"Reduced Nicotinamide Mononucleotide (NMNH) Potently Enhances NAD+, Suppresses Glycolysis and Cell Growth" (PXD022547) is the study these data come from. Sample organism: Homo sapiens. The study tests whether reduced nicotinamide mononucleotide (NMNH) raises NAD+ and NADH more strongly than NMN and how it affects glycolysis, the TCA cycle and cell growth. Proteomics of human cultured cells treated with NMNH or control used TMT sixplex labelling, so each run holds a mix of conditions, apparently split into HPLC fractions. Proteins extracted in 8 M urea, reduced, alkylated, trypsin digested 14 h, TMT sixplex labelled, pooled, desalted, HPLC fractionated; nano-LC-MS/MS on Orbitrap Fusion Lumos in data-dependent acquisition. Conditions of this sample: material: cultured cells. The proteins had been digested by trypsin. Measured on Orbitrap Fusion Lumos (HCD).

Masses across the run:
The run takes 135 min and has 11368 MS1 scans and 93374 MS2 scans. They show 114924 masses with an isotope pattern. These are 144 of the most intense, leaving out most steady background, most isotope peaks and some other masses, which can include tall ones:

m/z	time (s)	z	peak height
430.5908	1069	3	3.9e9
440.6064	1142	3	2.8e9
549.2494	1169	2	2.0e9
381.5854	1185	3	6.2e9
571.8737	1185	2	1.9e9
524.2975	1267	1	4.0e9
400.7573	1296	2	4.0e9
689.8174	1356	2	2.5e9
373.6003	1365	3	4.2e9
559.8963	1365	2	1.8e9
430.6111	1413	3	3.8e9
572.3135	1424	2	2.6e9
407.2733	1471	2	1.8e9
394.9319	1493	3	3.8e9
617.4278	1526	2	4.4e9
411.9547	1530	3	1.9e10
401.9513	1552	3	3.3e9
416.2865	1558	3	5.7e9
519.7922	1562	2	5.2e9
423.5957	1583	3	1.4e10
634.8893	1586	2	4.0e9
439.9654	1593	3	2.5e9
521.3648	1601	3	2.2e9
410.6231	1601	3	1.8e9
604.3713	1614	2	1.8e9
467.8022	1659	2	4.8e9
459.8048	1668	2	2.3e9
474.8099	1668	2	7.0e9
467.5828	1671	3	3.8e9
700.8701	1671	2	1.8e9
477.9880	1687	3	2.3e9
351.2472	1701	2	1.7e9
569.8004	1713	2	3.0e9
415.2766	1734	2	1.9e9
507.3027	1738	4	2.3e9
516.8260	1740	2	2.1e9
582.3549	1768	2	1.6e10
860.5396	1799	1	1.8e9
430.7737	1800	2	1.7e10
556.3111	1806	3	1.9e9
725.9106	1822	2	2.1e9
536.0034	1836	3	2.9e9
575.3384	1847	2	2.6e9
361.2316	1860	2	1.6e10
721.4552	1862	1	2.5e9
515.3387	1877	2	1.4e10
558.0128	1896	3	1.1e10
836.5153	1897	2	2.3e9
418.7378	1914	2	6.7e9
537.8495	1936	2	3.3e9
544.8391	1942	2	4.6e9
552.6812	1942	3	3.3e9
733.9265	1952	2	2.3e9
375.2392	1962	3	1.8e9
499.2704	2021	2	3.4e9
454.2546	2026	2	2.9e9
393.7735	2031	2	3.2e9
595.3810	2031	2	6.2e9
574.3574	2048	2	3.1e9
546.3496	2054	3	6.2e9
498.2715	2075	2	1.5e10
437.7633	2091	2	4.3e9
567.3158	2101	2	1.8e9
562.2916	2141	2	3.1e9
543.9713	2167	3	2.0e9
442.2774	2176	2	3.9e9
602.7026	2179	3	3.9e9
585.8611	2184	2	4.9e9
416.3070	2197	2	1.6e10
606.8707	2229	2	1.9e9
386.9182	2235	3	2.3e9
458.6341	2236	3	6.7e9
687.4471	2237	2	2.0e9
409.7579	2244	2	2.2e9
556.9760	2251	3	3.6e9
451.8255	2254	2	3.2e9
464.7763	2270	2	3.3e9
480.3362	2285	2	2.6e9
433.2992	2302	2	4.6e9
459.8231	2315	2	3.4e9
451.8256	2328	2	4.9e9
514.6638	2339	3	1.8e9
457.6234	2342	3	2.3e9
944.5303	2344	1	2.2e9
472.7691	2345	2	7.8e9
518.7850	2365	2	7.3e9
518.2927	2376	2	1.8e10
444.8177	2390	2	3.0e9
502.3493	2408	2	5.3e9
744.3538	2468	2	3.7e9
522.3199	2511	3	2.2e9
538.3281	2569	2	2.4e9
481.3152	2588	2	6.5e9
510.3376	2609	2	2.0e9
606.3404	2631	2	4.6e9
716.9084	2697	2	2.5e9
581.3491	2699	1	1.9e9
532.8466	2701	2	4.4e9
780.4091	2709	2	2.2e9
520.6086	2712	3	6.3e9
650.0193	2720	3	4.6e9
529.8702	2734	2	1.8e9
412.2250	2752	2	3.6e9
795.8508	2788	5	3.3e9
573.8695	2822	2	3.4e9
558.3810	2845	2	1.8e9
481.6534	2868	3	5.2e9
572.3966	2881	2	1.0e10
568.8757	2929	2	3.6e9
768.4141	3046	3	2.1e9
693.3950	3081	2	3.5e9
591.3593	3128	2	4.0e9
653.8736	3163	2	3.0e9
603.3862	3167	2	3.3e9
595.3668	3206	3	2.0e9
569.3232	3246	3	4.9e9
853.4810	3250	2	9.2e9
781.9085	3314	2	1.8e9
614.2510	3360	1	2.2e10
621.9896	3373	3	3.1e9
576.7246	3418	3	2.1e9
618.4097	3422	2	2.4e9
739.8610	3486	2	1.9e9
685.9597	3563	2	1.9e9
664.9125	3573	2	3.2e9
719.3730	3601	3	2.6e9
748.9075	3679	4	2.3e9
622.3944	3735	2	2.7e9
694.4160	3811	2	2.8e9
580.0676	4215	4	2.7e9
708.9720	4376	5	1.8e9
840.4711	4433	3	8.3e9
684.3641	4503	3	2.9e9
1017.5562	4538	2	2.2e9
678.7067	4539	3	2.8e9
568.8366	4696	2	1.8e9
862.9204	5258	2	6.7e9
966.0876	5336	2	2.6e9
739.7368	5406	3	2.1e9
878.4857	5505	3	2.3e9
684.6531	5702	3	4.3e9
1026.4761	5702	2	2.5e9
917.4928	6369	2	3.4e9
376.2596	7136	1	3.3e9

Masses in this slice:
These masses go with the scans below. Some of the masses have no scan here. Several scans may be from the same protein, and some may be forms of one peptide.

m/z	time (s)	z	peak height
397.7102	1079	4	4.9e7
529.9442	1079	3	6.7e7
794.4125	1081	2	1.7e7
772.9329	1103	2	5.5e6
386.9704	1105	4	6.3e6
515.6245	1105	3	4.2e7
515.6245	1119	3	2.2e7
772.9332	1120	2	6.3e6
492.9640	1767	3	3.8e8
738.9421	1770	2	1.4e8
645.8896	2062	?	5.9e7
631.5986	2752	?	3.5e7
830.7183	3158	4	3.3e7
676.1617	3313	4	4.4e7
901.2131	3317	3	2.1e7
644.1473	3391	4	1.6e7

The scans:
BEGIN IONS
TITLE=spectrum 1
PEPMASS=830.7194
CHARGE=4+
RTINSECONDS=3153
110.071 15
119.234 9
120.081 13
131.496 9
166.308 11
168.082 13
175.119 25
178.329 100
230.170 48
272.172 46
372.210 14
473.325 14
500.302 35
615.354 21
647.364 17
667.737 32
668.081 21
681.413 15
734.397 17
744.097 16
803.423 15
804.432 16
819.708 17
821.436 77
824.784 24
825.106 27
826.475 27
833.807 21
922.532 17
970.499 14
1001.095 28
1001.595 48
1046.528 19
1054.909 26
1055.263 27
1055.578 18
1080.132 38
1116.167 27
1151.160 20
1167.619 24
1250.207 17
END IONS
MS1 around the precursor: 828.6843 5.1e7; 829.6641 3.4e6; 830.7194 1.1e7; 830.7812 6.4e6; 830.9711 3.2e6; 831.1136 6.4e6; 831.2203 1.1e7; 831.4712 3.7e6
Peak labels: 175.119 = y1 | 1001.095 = y15^2 | 667.737 = y15^3 | 1080.132 = y17^2 | 744.097 = y18^3 | 1151.160 = y19^2 | 1250.207 = y21^2 | 833.807 = y21^3 | 500.302 = b3 | 647.364 = b4 | 734.397 = b5 | 821.436 = b6 | 803.423 = b6-18 | 826.475 = prec-17^4 | 120.081 = imm. F | 230.170 = whole tag | 1001.595 = y15^2+i
Plausible peptides:
  (+229.16)-GNVFSSPTAAGTPNK(+229.16)ETAGLK(+229.16)VGVSSR, probability 0.90
Source protein: Caldesmon (CALD1, Q05682)

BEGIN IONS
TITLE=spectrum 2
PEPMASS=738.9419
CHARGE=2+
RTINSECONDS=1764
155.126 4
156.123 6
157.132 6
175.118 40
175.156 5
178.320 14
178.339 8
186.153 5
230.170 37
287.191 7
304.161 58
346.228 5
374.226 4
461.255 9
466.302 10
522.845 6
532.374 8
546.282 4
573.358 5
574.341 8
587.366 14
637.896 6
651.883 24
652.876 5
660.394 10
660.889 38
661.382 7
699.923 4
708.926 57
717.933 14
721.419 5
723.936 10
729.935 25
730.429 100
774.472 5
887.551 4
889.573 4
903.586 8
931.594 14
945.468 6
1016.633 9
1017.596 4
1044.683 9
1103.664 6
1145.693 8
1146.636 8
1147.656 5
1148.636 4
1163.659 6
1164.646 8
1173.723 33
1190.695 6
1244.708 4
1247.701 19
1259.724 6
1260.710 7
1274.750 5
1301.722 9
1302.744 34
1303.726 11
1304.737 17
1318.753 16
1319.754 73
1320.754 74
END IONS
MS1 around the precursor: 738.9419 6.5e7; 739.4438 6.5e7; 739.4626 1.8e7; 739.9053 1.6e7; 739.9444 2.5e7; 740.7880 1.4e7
Peak labels: 175.118 = y1 | 304.161 = y2 | 546.282 = y4 | 1016.633 = y6 | 1103.664 = y7 | 1190.695 = y8 | 287.191 = b1 | 374.226 = b2 | 461.255 = b3 | 574.341 = b4 | 931.594 = b5 | 466.302 = b5^2 | 1044.683 = b6 | 522.845 = b6^2 | 1173.723 = b7 | 587.366 = b7^2 | 651.883 = b8^2 | 346.228 = a2 | 729.935 = prec-18^2 | 730.429 = prec-17^2 | 230.170 = whole tag
Plausible peptides:
  (+229.16)-GSSLK(+229.16)IEER, probability 0.99
Source protein: Caldesmon (CALD1, Q05682)

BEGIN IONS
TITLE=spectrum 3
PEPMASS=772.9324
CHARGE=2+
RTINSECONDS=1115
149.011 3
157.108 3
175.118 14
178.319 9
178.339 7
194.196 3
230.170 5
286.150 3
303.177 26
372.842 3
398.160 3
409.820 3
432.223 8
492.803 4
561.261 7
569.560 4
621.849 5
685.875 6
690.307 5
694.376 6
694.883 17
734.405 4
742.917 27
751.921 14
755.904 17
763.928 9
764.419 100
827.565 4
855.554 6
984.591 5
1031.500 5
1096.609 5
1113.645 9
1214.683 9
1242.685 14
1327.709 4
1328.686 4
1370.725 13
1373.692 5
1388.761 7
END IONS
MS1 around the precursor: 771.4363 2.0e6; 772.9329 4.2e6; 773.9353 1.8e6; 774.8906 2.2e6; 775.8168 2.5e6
Peak labels: 175.118 = y1 | 303.177 = y2 | 432.223 = y3 | 561.261 = y4 | 690.307 = y5 | 1031.500 = y8 | 1388.761 = y9 | 694.883 = y9^2 | 855.554 = b5 | 984.591 = b6 | 492.803 = b6^2 | 1113.645 = b7 | 1242.685 = b8 | 621.849 = b8^2 | 1370.725 = b9 | 685.875 = b9^2 | 157.108 = y1-18 | 286.150 = y2-17 | 1096.609 = b7-17 | 827.565 = a5 | 1214.683 = a8 | 763.928 = prec-18^2 | 764.419 = prec-17^2 | 230.170 = whole tag
Plausible peptides:
  RK(+229.16)VLEEEEQR, probability 0.99
Source protein: Caldesmon (CALD1, Q05682)

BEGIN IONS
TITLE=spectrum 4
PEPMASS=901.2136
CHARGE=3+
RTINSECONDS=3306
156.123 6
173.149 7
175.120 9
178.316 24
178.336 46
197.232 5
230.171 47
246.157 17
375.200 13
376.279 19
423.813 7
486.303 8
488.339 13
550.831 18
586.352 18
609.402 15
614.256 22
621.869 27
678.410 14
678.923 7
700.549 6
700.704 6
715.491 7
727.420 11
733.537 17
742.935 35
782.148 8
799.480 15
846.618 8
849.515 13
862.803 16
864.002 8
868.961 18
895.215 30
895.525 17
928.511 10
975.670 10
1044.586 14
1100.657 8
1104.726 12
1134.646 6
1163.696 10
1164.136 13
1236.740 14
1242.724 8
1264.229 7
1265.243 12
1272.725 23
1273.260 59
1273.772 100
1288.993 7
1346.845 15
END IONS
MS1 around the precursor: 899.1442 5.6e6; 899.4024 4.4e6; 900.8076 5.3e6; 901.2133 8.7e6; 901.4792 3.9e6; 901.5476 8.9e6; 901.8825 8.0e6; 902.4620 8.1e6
Peak labels: 376.279 = y1 | 733.537 = y2 | 846.618 = y3 | 423.813 = y3^2 | 975.670 = y4 | 488.339 = y4^2 | 1104.726 = y5 | 609.402 = y6^2 | 1346.845 = y7 | 782.148 = y14^3 | 715.491 = b2 | 486.303 = b4^2 | 1100.657 = b5 | 550.831 = b5^2 | 586.352 = b6^2 | 1242.724 = b7 | 621.869 = b7^2 | 678.410 = b8^2 | 742.935 = b9^2 | 799.480 = b10^2 | 864.002 = b11^2 | 928.511 = b12^2 | 1163.696 = b14^2 | 895.215 = prec-18^3 | 230.171 = whole tag
Plausible peptides:
  (+229.16)-QK(+229.16)QQEAALELEELK(+229.16)K(+229.16), probability 0.99
Source protein: Caldesmon (CALD1, Q05682)

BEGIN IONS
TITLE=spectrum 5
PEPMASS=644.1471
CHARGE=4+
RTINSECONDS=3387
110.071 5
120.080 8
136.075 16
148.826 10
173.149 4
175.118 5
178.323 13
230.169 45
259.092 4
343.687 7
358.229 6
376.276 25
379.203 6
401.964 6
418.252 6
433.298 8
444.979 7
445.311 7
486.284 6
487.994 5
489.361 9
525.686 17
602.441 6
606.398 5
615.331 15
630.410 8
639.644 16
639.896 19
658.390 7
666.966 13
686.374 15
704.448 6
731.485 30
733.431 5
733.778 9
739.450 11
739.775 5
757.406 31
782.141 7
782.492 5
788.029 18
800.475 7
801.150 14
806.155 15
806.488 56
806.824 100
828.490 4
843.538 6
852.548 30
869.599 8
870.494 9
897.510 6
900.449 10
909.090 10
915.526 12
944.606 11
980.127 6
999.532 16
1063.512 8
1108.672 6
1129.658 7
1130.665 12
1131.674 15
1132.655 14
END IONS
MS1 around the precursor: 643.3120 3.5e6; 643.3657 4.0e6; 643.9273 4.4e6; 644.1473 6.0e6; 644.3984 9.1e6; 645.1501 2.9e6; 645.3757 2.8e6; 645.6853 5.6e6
Peak labels: 376.276 = y1 | 602.441 = y4^2 | 401.964 = y4^3 | 666.966 = y5^2 | 444.979 = y5^3 | 731.485 = y6^2 | 487.994 = y6^3 | 788.029 = y7^2 | 525.686 = y7^3 | 852.548 = y8^2 | 909.090 = y9^2 | 606.398 = y9^3 | 944.606 = y10^2 | 980.127 = y11^2 | 1108.672 = y13^2 | 739.450 = y13^3 | 358.229 = b1 | 486.284 = b2 | 615.331 = b3 | 686.374 = b4 | 757.406 = b5 | 870.494 = b6 | 999.532 = b7 | 733.431 = b13^3 | 843.538 = y8-18^2 | 639.644 = prec-18^4 | 639.896 = prec-17^4 | 259.092 = EE internal | 230.169 = whole tag | 445.311 = y5^3+i
Plausible peptides:
  (+229.16)-QQEAALELEELK(+229.16)K(+229.16)K(+229.16), probability 0.99
Source protein: Caldesmon (CALD1, Q05682)

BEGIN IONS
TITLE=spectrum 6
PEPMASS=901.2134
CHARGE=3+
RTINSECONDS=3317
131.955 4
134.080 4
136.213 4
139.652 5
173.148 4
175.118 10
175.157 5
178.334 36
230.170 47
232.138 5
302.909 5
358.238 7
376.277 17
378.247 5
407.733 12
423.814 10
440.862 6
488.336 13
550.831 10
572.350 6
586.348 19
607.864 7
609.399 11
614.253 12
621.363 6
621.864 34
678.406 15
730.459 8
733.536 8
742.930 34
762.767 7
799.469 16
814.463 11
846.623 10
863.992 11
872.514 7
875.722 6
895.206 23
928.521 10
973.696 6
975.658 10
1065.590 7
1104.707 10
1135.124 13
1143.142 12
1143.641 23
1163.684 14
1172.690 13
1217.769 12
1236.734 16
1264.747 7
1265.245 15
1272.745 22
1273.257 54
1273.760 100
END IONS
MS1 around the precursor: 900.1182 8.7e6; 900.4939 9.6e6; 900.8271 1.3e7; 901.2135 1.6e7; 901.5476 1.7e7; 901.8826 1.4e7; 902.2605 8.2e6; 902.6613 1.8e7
The same precursor as scan 4 and at about the same time. Recurring here: that scan's y1, y2, y3, y3^2, y4, y4^2, y5 and y6^2.
Peak labels: 376.277 = y1 | 733.536 = y2 | 846.623 = y3 | 423.814 = y3^2 | 975.658 = y4 | 488.336 = y4^2 | 1104.707 = y5 | 609.399 = y6^2 | 730.459 = y8^2 | 550.831 = b5^2 | 586.348 = b6^2 | 621.864 = b7^2 | 678.406 = b8^2 | 742.930 = b9^2 | 799.469 = b10^2 | 863.992 = b11^2 | 928.521 = b12^2 | 1163.684 = b14^2 | 895.206 = prec-18^3 | 230.170 = whole tag
Plausible peptides:
  (+229.16)-QK(+229.16)QQEAALELEELK(+229.16)K(+229.16), probability 0.99
Source protein: Caldesmon (CALD1, Q05682)

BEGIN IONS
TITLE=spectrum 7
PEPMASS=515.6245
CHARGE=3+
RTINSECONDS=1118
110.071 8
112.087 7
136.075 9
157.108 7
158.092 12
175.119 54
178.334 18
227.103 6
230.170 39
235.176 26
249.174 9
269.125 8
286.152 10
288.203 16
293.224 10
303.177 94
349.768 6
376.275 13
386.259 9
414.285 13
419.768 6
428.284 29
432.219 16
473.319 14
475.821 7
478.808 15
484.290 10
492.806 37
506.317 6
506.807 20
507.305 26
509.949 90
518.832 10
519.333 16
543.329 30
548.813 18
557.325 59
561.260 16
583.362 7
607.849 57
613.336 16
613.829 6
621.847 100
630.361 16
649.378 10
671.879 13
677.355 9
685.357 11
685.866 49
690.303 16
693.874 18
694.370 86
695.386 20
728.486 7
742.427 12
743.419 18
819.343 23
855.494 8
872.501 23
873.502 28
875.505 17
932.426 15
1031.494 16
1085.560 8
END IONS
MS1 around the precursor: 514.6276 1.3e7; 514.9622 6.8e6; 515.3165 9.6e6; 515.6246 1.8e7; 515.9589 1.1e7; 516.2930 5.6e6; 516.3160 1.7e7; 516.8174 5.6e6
Same neutral mass as scan 3, at another charge and at about the same time. The peaks in common include that scan's b8^2, b9^2, y1, y2, y3, y4, y5 and y8.
Peak labels: 175.119 = y1 | 303.177 = y2 | 432.219 = y3 | 561.260 = y4 | 690.303 = y5 | 819.343 = y6 | 932.426 = y7 | 1031.494 = y8 | 428.284 = b5^2 | 492.806 = b6^2 | 557.325 = b7^2 | 621.847 = b8^2 | 685.866 = b9^2 | 157.108 = y1-18 | 158.092 = y1-17 | 286.152 = y2-17 | 249.174 = b2-17^2 | 419.768 = b5-17^2 | 484.290 = b6-17^2 | 548.813 = b7-17^2 | 613.336 = b8-17^2 | 677.355 = b9-17^2 | 509.949 = prec-17^3 | 112.087 = imm. R-17 | 230.170 = whole tag
Plausible peptides:
  RK(+229.16)VLEEEEQR, probability 0.99
Source protein: Caldesmon (CALD1, Q05682)

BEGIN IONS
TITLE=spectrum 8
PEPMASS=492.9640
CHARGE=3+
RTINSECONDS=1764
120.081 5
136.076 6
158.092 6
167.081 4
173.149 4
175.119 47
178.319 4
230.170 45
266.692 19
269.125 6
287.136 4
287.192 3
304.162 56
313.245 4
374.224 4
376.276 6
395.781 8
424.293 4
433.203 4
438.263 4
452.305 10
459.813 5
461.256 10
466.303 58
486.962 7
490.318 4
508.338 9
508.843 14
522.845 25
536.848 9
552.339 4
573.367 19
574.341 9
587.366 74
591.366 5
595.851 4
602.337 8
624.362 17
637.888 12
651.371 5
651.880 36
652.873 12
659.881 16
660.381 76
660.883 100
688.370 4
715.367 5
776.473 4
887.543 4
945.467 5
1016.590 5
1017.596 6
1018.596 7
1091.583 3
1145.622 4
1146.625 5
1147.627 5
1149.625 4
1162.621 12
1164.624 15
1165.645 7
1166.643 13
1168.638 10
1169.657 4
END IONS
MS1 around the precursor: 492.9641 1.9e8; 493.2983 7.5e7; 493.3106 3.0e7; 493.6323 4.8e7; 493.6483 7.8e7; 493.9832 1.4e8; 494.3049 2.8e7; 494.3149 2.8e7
Same neutral mass as scan 2, in a different charge state and at about the same time. Recurring here: that scan's b2, b3, b4, b5^2, b6^2, b7^2, y1 and y2.
Peak labels: 175.119 = y1 | 304.162 = y2 | 433.203 = y3 | 552.339 = y7^2 | 595.851 = y8^2 | 287.192 = b1 | 374.224 = b2 | 461.256 = b3 | 574.341 = b4 | 466.303 = b5^2 | 522.845 = b6^2 | 587.366 = b7^2 | 158.092 = y1-17 | 287.136 = y2-17 | 486.962 = prec-18^3 | 230.170 = whole tag
Plausible peptides:
  (+229.16)-GSSLK(+229.16)IEER, probability 0.99
Source protein: Caldesmon (CALD1, Q05682)

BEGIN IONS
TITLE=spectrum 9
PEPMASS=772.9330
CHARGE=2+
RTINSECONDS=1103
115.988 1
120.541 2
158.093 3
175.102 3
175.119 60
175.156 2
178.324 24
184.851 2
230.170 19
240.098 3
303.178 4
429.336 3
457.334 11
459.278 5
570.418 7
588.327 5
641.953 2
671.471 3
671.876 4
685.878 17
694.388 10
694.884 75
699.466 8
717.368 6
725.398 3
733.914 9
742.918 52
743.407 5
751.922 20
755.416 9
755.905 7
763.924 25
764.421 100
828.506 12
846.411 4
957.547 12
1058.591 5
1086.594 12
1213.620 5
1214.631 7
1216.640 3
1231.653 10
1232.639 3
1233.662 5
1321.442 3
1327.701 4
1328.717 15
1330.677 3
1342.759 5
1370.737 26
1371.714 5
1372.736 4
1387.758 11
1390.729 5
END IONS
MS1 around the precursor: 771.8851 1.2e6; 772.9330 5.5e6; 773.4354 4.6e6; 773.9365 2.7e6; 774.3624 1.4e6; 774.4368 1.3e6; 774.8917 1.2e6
Peak labels: 175.119 = y1 | 459.278 = y3 | 588.327 = y4 | 717.368 = y5 | 846.411 = y6 | 457.334 = b2 | 570.418 = b3 | 699.466 = b4 | 828.506 = b5 | 957.547 = b6 | 1086.594 = b7 | 1214.631 = b8 | 1370.737 = b9 | 685.878 = b9^2 | 158.093 = y1-17 | 429.336 = a2 | 671.471 = a4 | 1058.591 = a7 | 1342.759 = a9 | 763.924 = prec-18^2 | 764.421 = prec-17^2 | 230.170 = whole tag
Plausible peptides:
  K(+229.16)VLEEEEQRR, probability 0.80
  (+229.16)-KVLEEEEQRR, probability 0.10
The fragments leave the site open.
Source protein: Caldesmon (CALD1, Q05682)

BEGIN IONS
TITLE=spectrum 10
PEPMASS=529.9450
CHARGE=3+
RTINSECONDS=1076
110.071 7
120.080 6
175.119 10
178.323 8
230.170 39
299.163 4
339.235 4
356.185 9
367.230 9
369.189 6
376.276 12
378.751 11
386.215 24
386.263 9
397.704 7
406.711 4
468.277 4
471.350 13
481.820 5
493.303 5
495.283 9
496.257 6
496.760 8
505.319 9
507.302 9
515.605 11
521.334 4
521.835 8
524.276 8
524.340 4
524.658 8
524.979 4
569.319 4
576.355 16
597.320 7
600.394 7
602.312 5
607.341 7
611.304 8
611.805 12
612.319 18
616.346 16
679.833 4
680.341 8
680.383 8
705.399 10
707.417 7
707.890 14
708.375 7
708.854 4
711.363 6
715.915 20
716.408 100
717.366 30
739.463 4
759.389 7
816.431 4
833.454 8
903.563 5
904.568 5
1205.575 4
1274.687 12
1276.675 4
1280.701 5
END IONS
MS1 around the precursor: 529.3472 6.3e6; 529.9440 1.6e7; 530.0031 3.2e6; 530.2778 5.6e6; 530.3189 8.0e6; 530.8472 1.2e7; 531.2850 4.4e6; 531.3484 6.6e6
Peak labels: 175.119 = y1 | 386.215 = y4 | 496.257 = y9^2 | 611.304 = y11^2 | 367.230 = b1 | 468.277 = b2 | 597.320 = b3 | 299.163 = b3^2 | 711.363 = b4 | 356.185 = b4^2 | 406.711 = b5^2 | 369.189 = y4-17 | 612.319 = y6-17 | 759.389 = y7-17 | 397.704 = b5-18^2 | 339.235 = a1 | 569.319 = a3 | 110.071 = imm. H | 120.080 = imm. F | 230.170 = whole tag | 496.760 = y9^2+i | 611.805 = y11^2+i
Plausible peptides:
  (+229.16)-HTENTFSRPGGR, probability 0.99
Source protein: Caldesmon (CALD1, Q05682)

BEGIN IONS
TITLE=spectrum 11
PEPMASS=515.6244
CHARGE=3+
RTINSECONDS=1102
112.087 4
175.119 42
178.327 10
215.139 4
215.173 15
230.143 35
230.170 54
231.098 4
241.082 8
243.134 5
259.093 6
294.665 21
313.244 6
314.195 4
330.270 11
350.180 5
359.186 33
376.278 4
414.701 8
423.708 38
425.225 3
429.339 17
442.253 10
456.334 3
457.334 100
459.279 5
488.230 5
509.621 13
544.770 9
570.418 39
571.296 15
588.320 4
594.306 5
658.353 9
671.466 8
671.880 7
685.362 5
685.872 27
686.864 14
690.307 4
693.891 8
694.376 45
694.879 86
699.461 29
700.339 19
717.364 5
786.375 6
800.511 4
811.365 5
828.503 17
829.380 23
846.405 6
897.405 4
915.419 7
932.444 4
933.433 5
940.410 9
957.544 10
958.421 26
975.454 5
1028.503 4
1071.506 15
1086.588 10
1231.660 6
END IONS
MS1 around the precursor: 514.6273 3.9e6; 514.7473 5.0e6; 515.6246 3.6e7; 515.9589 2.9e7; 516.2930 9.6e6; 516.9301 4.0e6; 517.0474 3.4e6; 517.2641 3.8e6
Peak labels: 175.119 = y1 | 459.279 = y3 | 230.143 = y3^2 | 588.320 = y4 | 294.665 = y4^2 | 717.364 = y5 | 359.186 = y5^2 | 846.405 = y6 | 423.708 = y6^2 | 975.454 = y7 | 488.230 = y7^2 | 544.770 = y8^2 | 594.306 = y9^2 | 457.334 = b2 | 570.418 = b3 | 699.461 = b4 | 828.503 = b5 | 957.544 = b6 | 1086.588 = b7 | 685.872 = b9^2 | 314.195 = y2-17 | 442.253 = y3-17 | 571.296 = y4-17 | 700.339 = y5-17 | 350.180 = y5-18^2 | 829.380 = y6-17 | 414.701 = y6-18^2 | 958.421 = y7-17 | 1071.506 = y8-17 | 330.270 = a1 | 429.339 = a2 | 671.466 = a4 | 800.511 = a5 | 509.621 = prec-18^3 | 215.139 = LE-28 internal | 231.098 = EE-28 internal | 241.082 = EE-18 internal | 243.134 = LE internal | 259.093 = EE internal | 112.087 = imm. R-17 | 230.170 = whole tag
Plausible peptides:
  (+229.16)-KVLEEEEQRR, probability 0.85
  K(+229.16)VLEEEEQRR, probability 0.15
The fragments leave the site open.
Source protein: Caldesmon (CALD1, Q05682)

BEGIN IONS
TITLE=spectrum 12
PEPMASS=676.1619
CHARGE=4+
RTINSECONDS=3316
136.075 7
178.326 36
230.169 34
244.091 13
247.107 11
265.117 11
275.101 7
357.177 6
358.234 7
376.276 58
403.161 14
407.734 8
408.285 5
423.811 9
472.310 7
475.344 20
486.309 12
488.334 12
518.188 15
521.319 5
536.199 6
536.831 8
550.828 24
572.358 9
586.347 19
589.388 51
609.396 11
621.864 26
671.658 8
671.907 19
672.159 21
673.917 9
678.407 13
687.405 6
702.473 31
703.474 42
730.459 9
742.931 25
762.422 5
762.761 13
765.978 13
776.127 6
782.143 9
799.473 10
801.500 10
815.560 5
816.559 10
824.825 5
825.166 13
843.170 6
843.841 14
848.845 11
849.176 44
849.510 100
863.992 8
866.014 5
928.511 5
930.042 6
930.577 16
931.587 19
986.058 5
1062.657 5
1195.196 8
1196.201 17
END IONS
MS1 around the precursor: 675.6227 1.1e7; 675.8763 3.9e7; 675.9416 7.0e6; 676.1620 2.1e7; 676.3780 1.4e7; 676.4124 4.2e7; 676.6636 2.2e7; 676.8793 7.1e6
Same neutral mass as scan 6, in a different charge state and at about the same time. The peaks in common include that scan's b10^2, b11^2, b12^2, y1, y3^2, y4^2, y6^2 and y8^2.
Peak labels: 376.276 = y1 | 423.811 = y3^2 | 488.334 = y4^2 | 609.396 = y6^2 | 673.917 = y7^2 | 730.459 = y8^2 | 765.978 = y9^2 | 801.500 = y10^2 | 866.014 = y11^2 | 930.042 = y12^2 | 782.143 = y14^3 | 358.234 = b1 | 486.309 = b4^2 | 550.828 = b5^2 | 586.347 = b6^2 | 621.864 = b7^2 | 678.407 = b8^2 | 742.931 = b9^2 | 799.473 = b10^2 | 863.992 = b11^2 | 928.511 = b12^2 | 776.127 = b14^3 | 815.560 = a3 | 671.658 = prec-18^4 | 671.907 = prec-17^4 | 230.169 = whole tag | 672.159 = prec-17^4+i
Plausible peptides:
  (+229.16)-QK(+229.16)QQEAALELEELK(+229.16)K(+229.16), probability 0.99
Source protein: Caldesmon (CALD1, Q05682)

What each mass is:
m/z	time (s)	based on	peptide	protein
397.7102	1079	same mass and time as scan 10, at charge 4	(+229.16)-HTENTFSRPGGR	CALD1
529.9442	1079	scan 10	(+229.16)-HTENTFSRPGGR	CALD1
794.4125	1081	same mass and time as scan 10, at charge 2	(+229.16)-HTENTFSRPGGR	CALD1
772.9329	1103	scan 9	K(+229.16)VLEEEEQRR (site uncertain)	CALD1
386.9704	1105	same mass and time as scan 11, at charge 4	(+229.16)-KVLEEEEQRR (site uncertain)	CALD1
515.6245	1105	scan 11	(+229.16)-KVLEEEEQRR (site uncertain)	CALD1
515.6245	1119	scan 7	RK(+229.16)VLEEEEQR	CALD1
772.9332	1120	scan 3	RK(+229.16)VLEEEEQR	CALD1
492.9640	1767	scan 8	(+229.16)-GSSLK(+229.16)IEER	CALD1
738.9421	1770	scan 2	(+229.16)-GSSLK(+229.16)IEER	CALD1
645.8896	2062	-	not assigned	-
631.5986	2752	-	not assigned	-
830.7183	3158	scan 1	(+229.16)-GNVFSSPTAAGTPNK(+229.16)ETAGLK(+229.16)VGVSSR	CALD1
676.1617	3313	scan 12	(+229.16)-QK(+229.16)QQEAALELEELK(+229.16)K(+229.16)	CALD1
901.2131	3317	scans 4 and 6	(+229.16)-QK(+229.16)QQEAALELEELK(+229.16)K(+229.16)	CALD1
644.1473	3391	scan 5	(+229.16)-QQEAALELEELK(+229.16)K(+229.16)K(+229.16)	CALD1

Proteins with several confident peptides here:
- Scans 1, 2, 3, 4, 5, 6, 7, 8, 9, 10, 11 and 12: 7 peptides of Caldesmon (CALD1, Q05682). These scans cover residues 505-516, 556-571, 576-586, 641-649 and 719-745 of its 793 residues.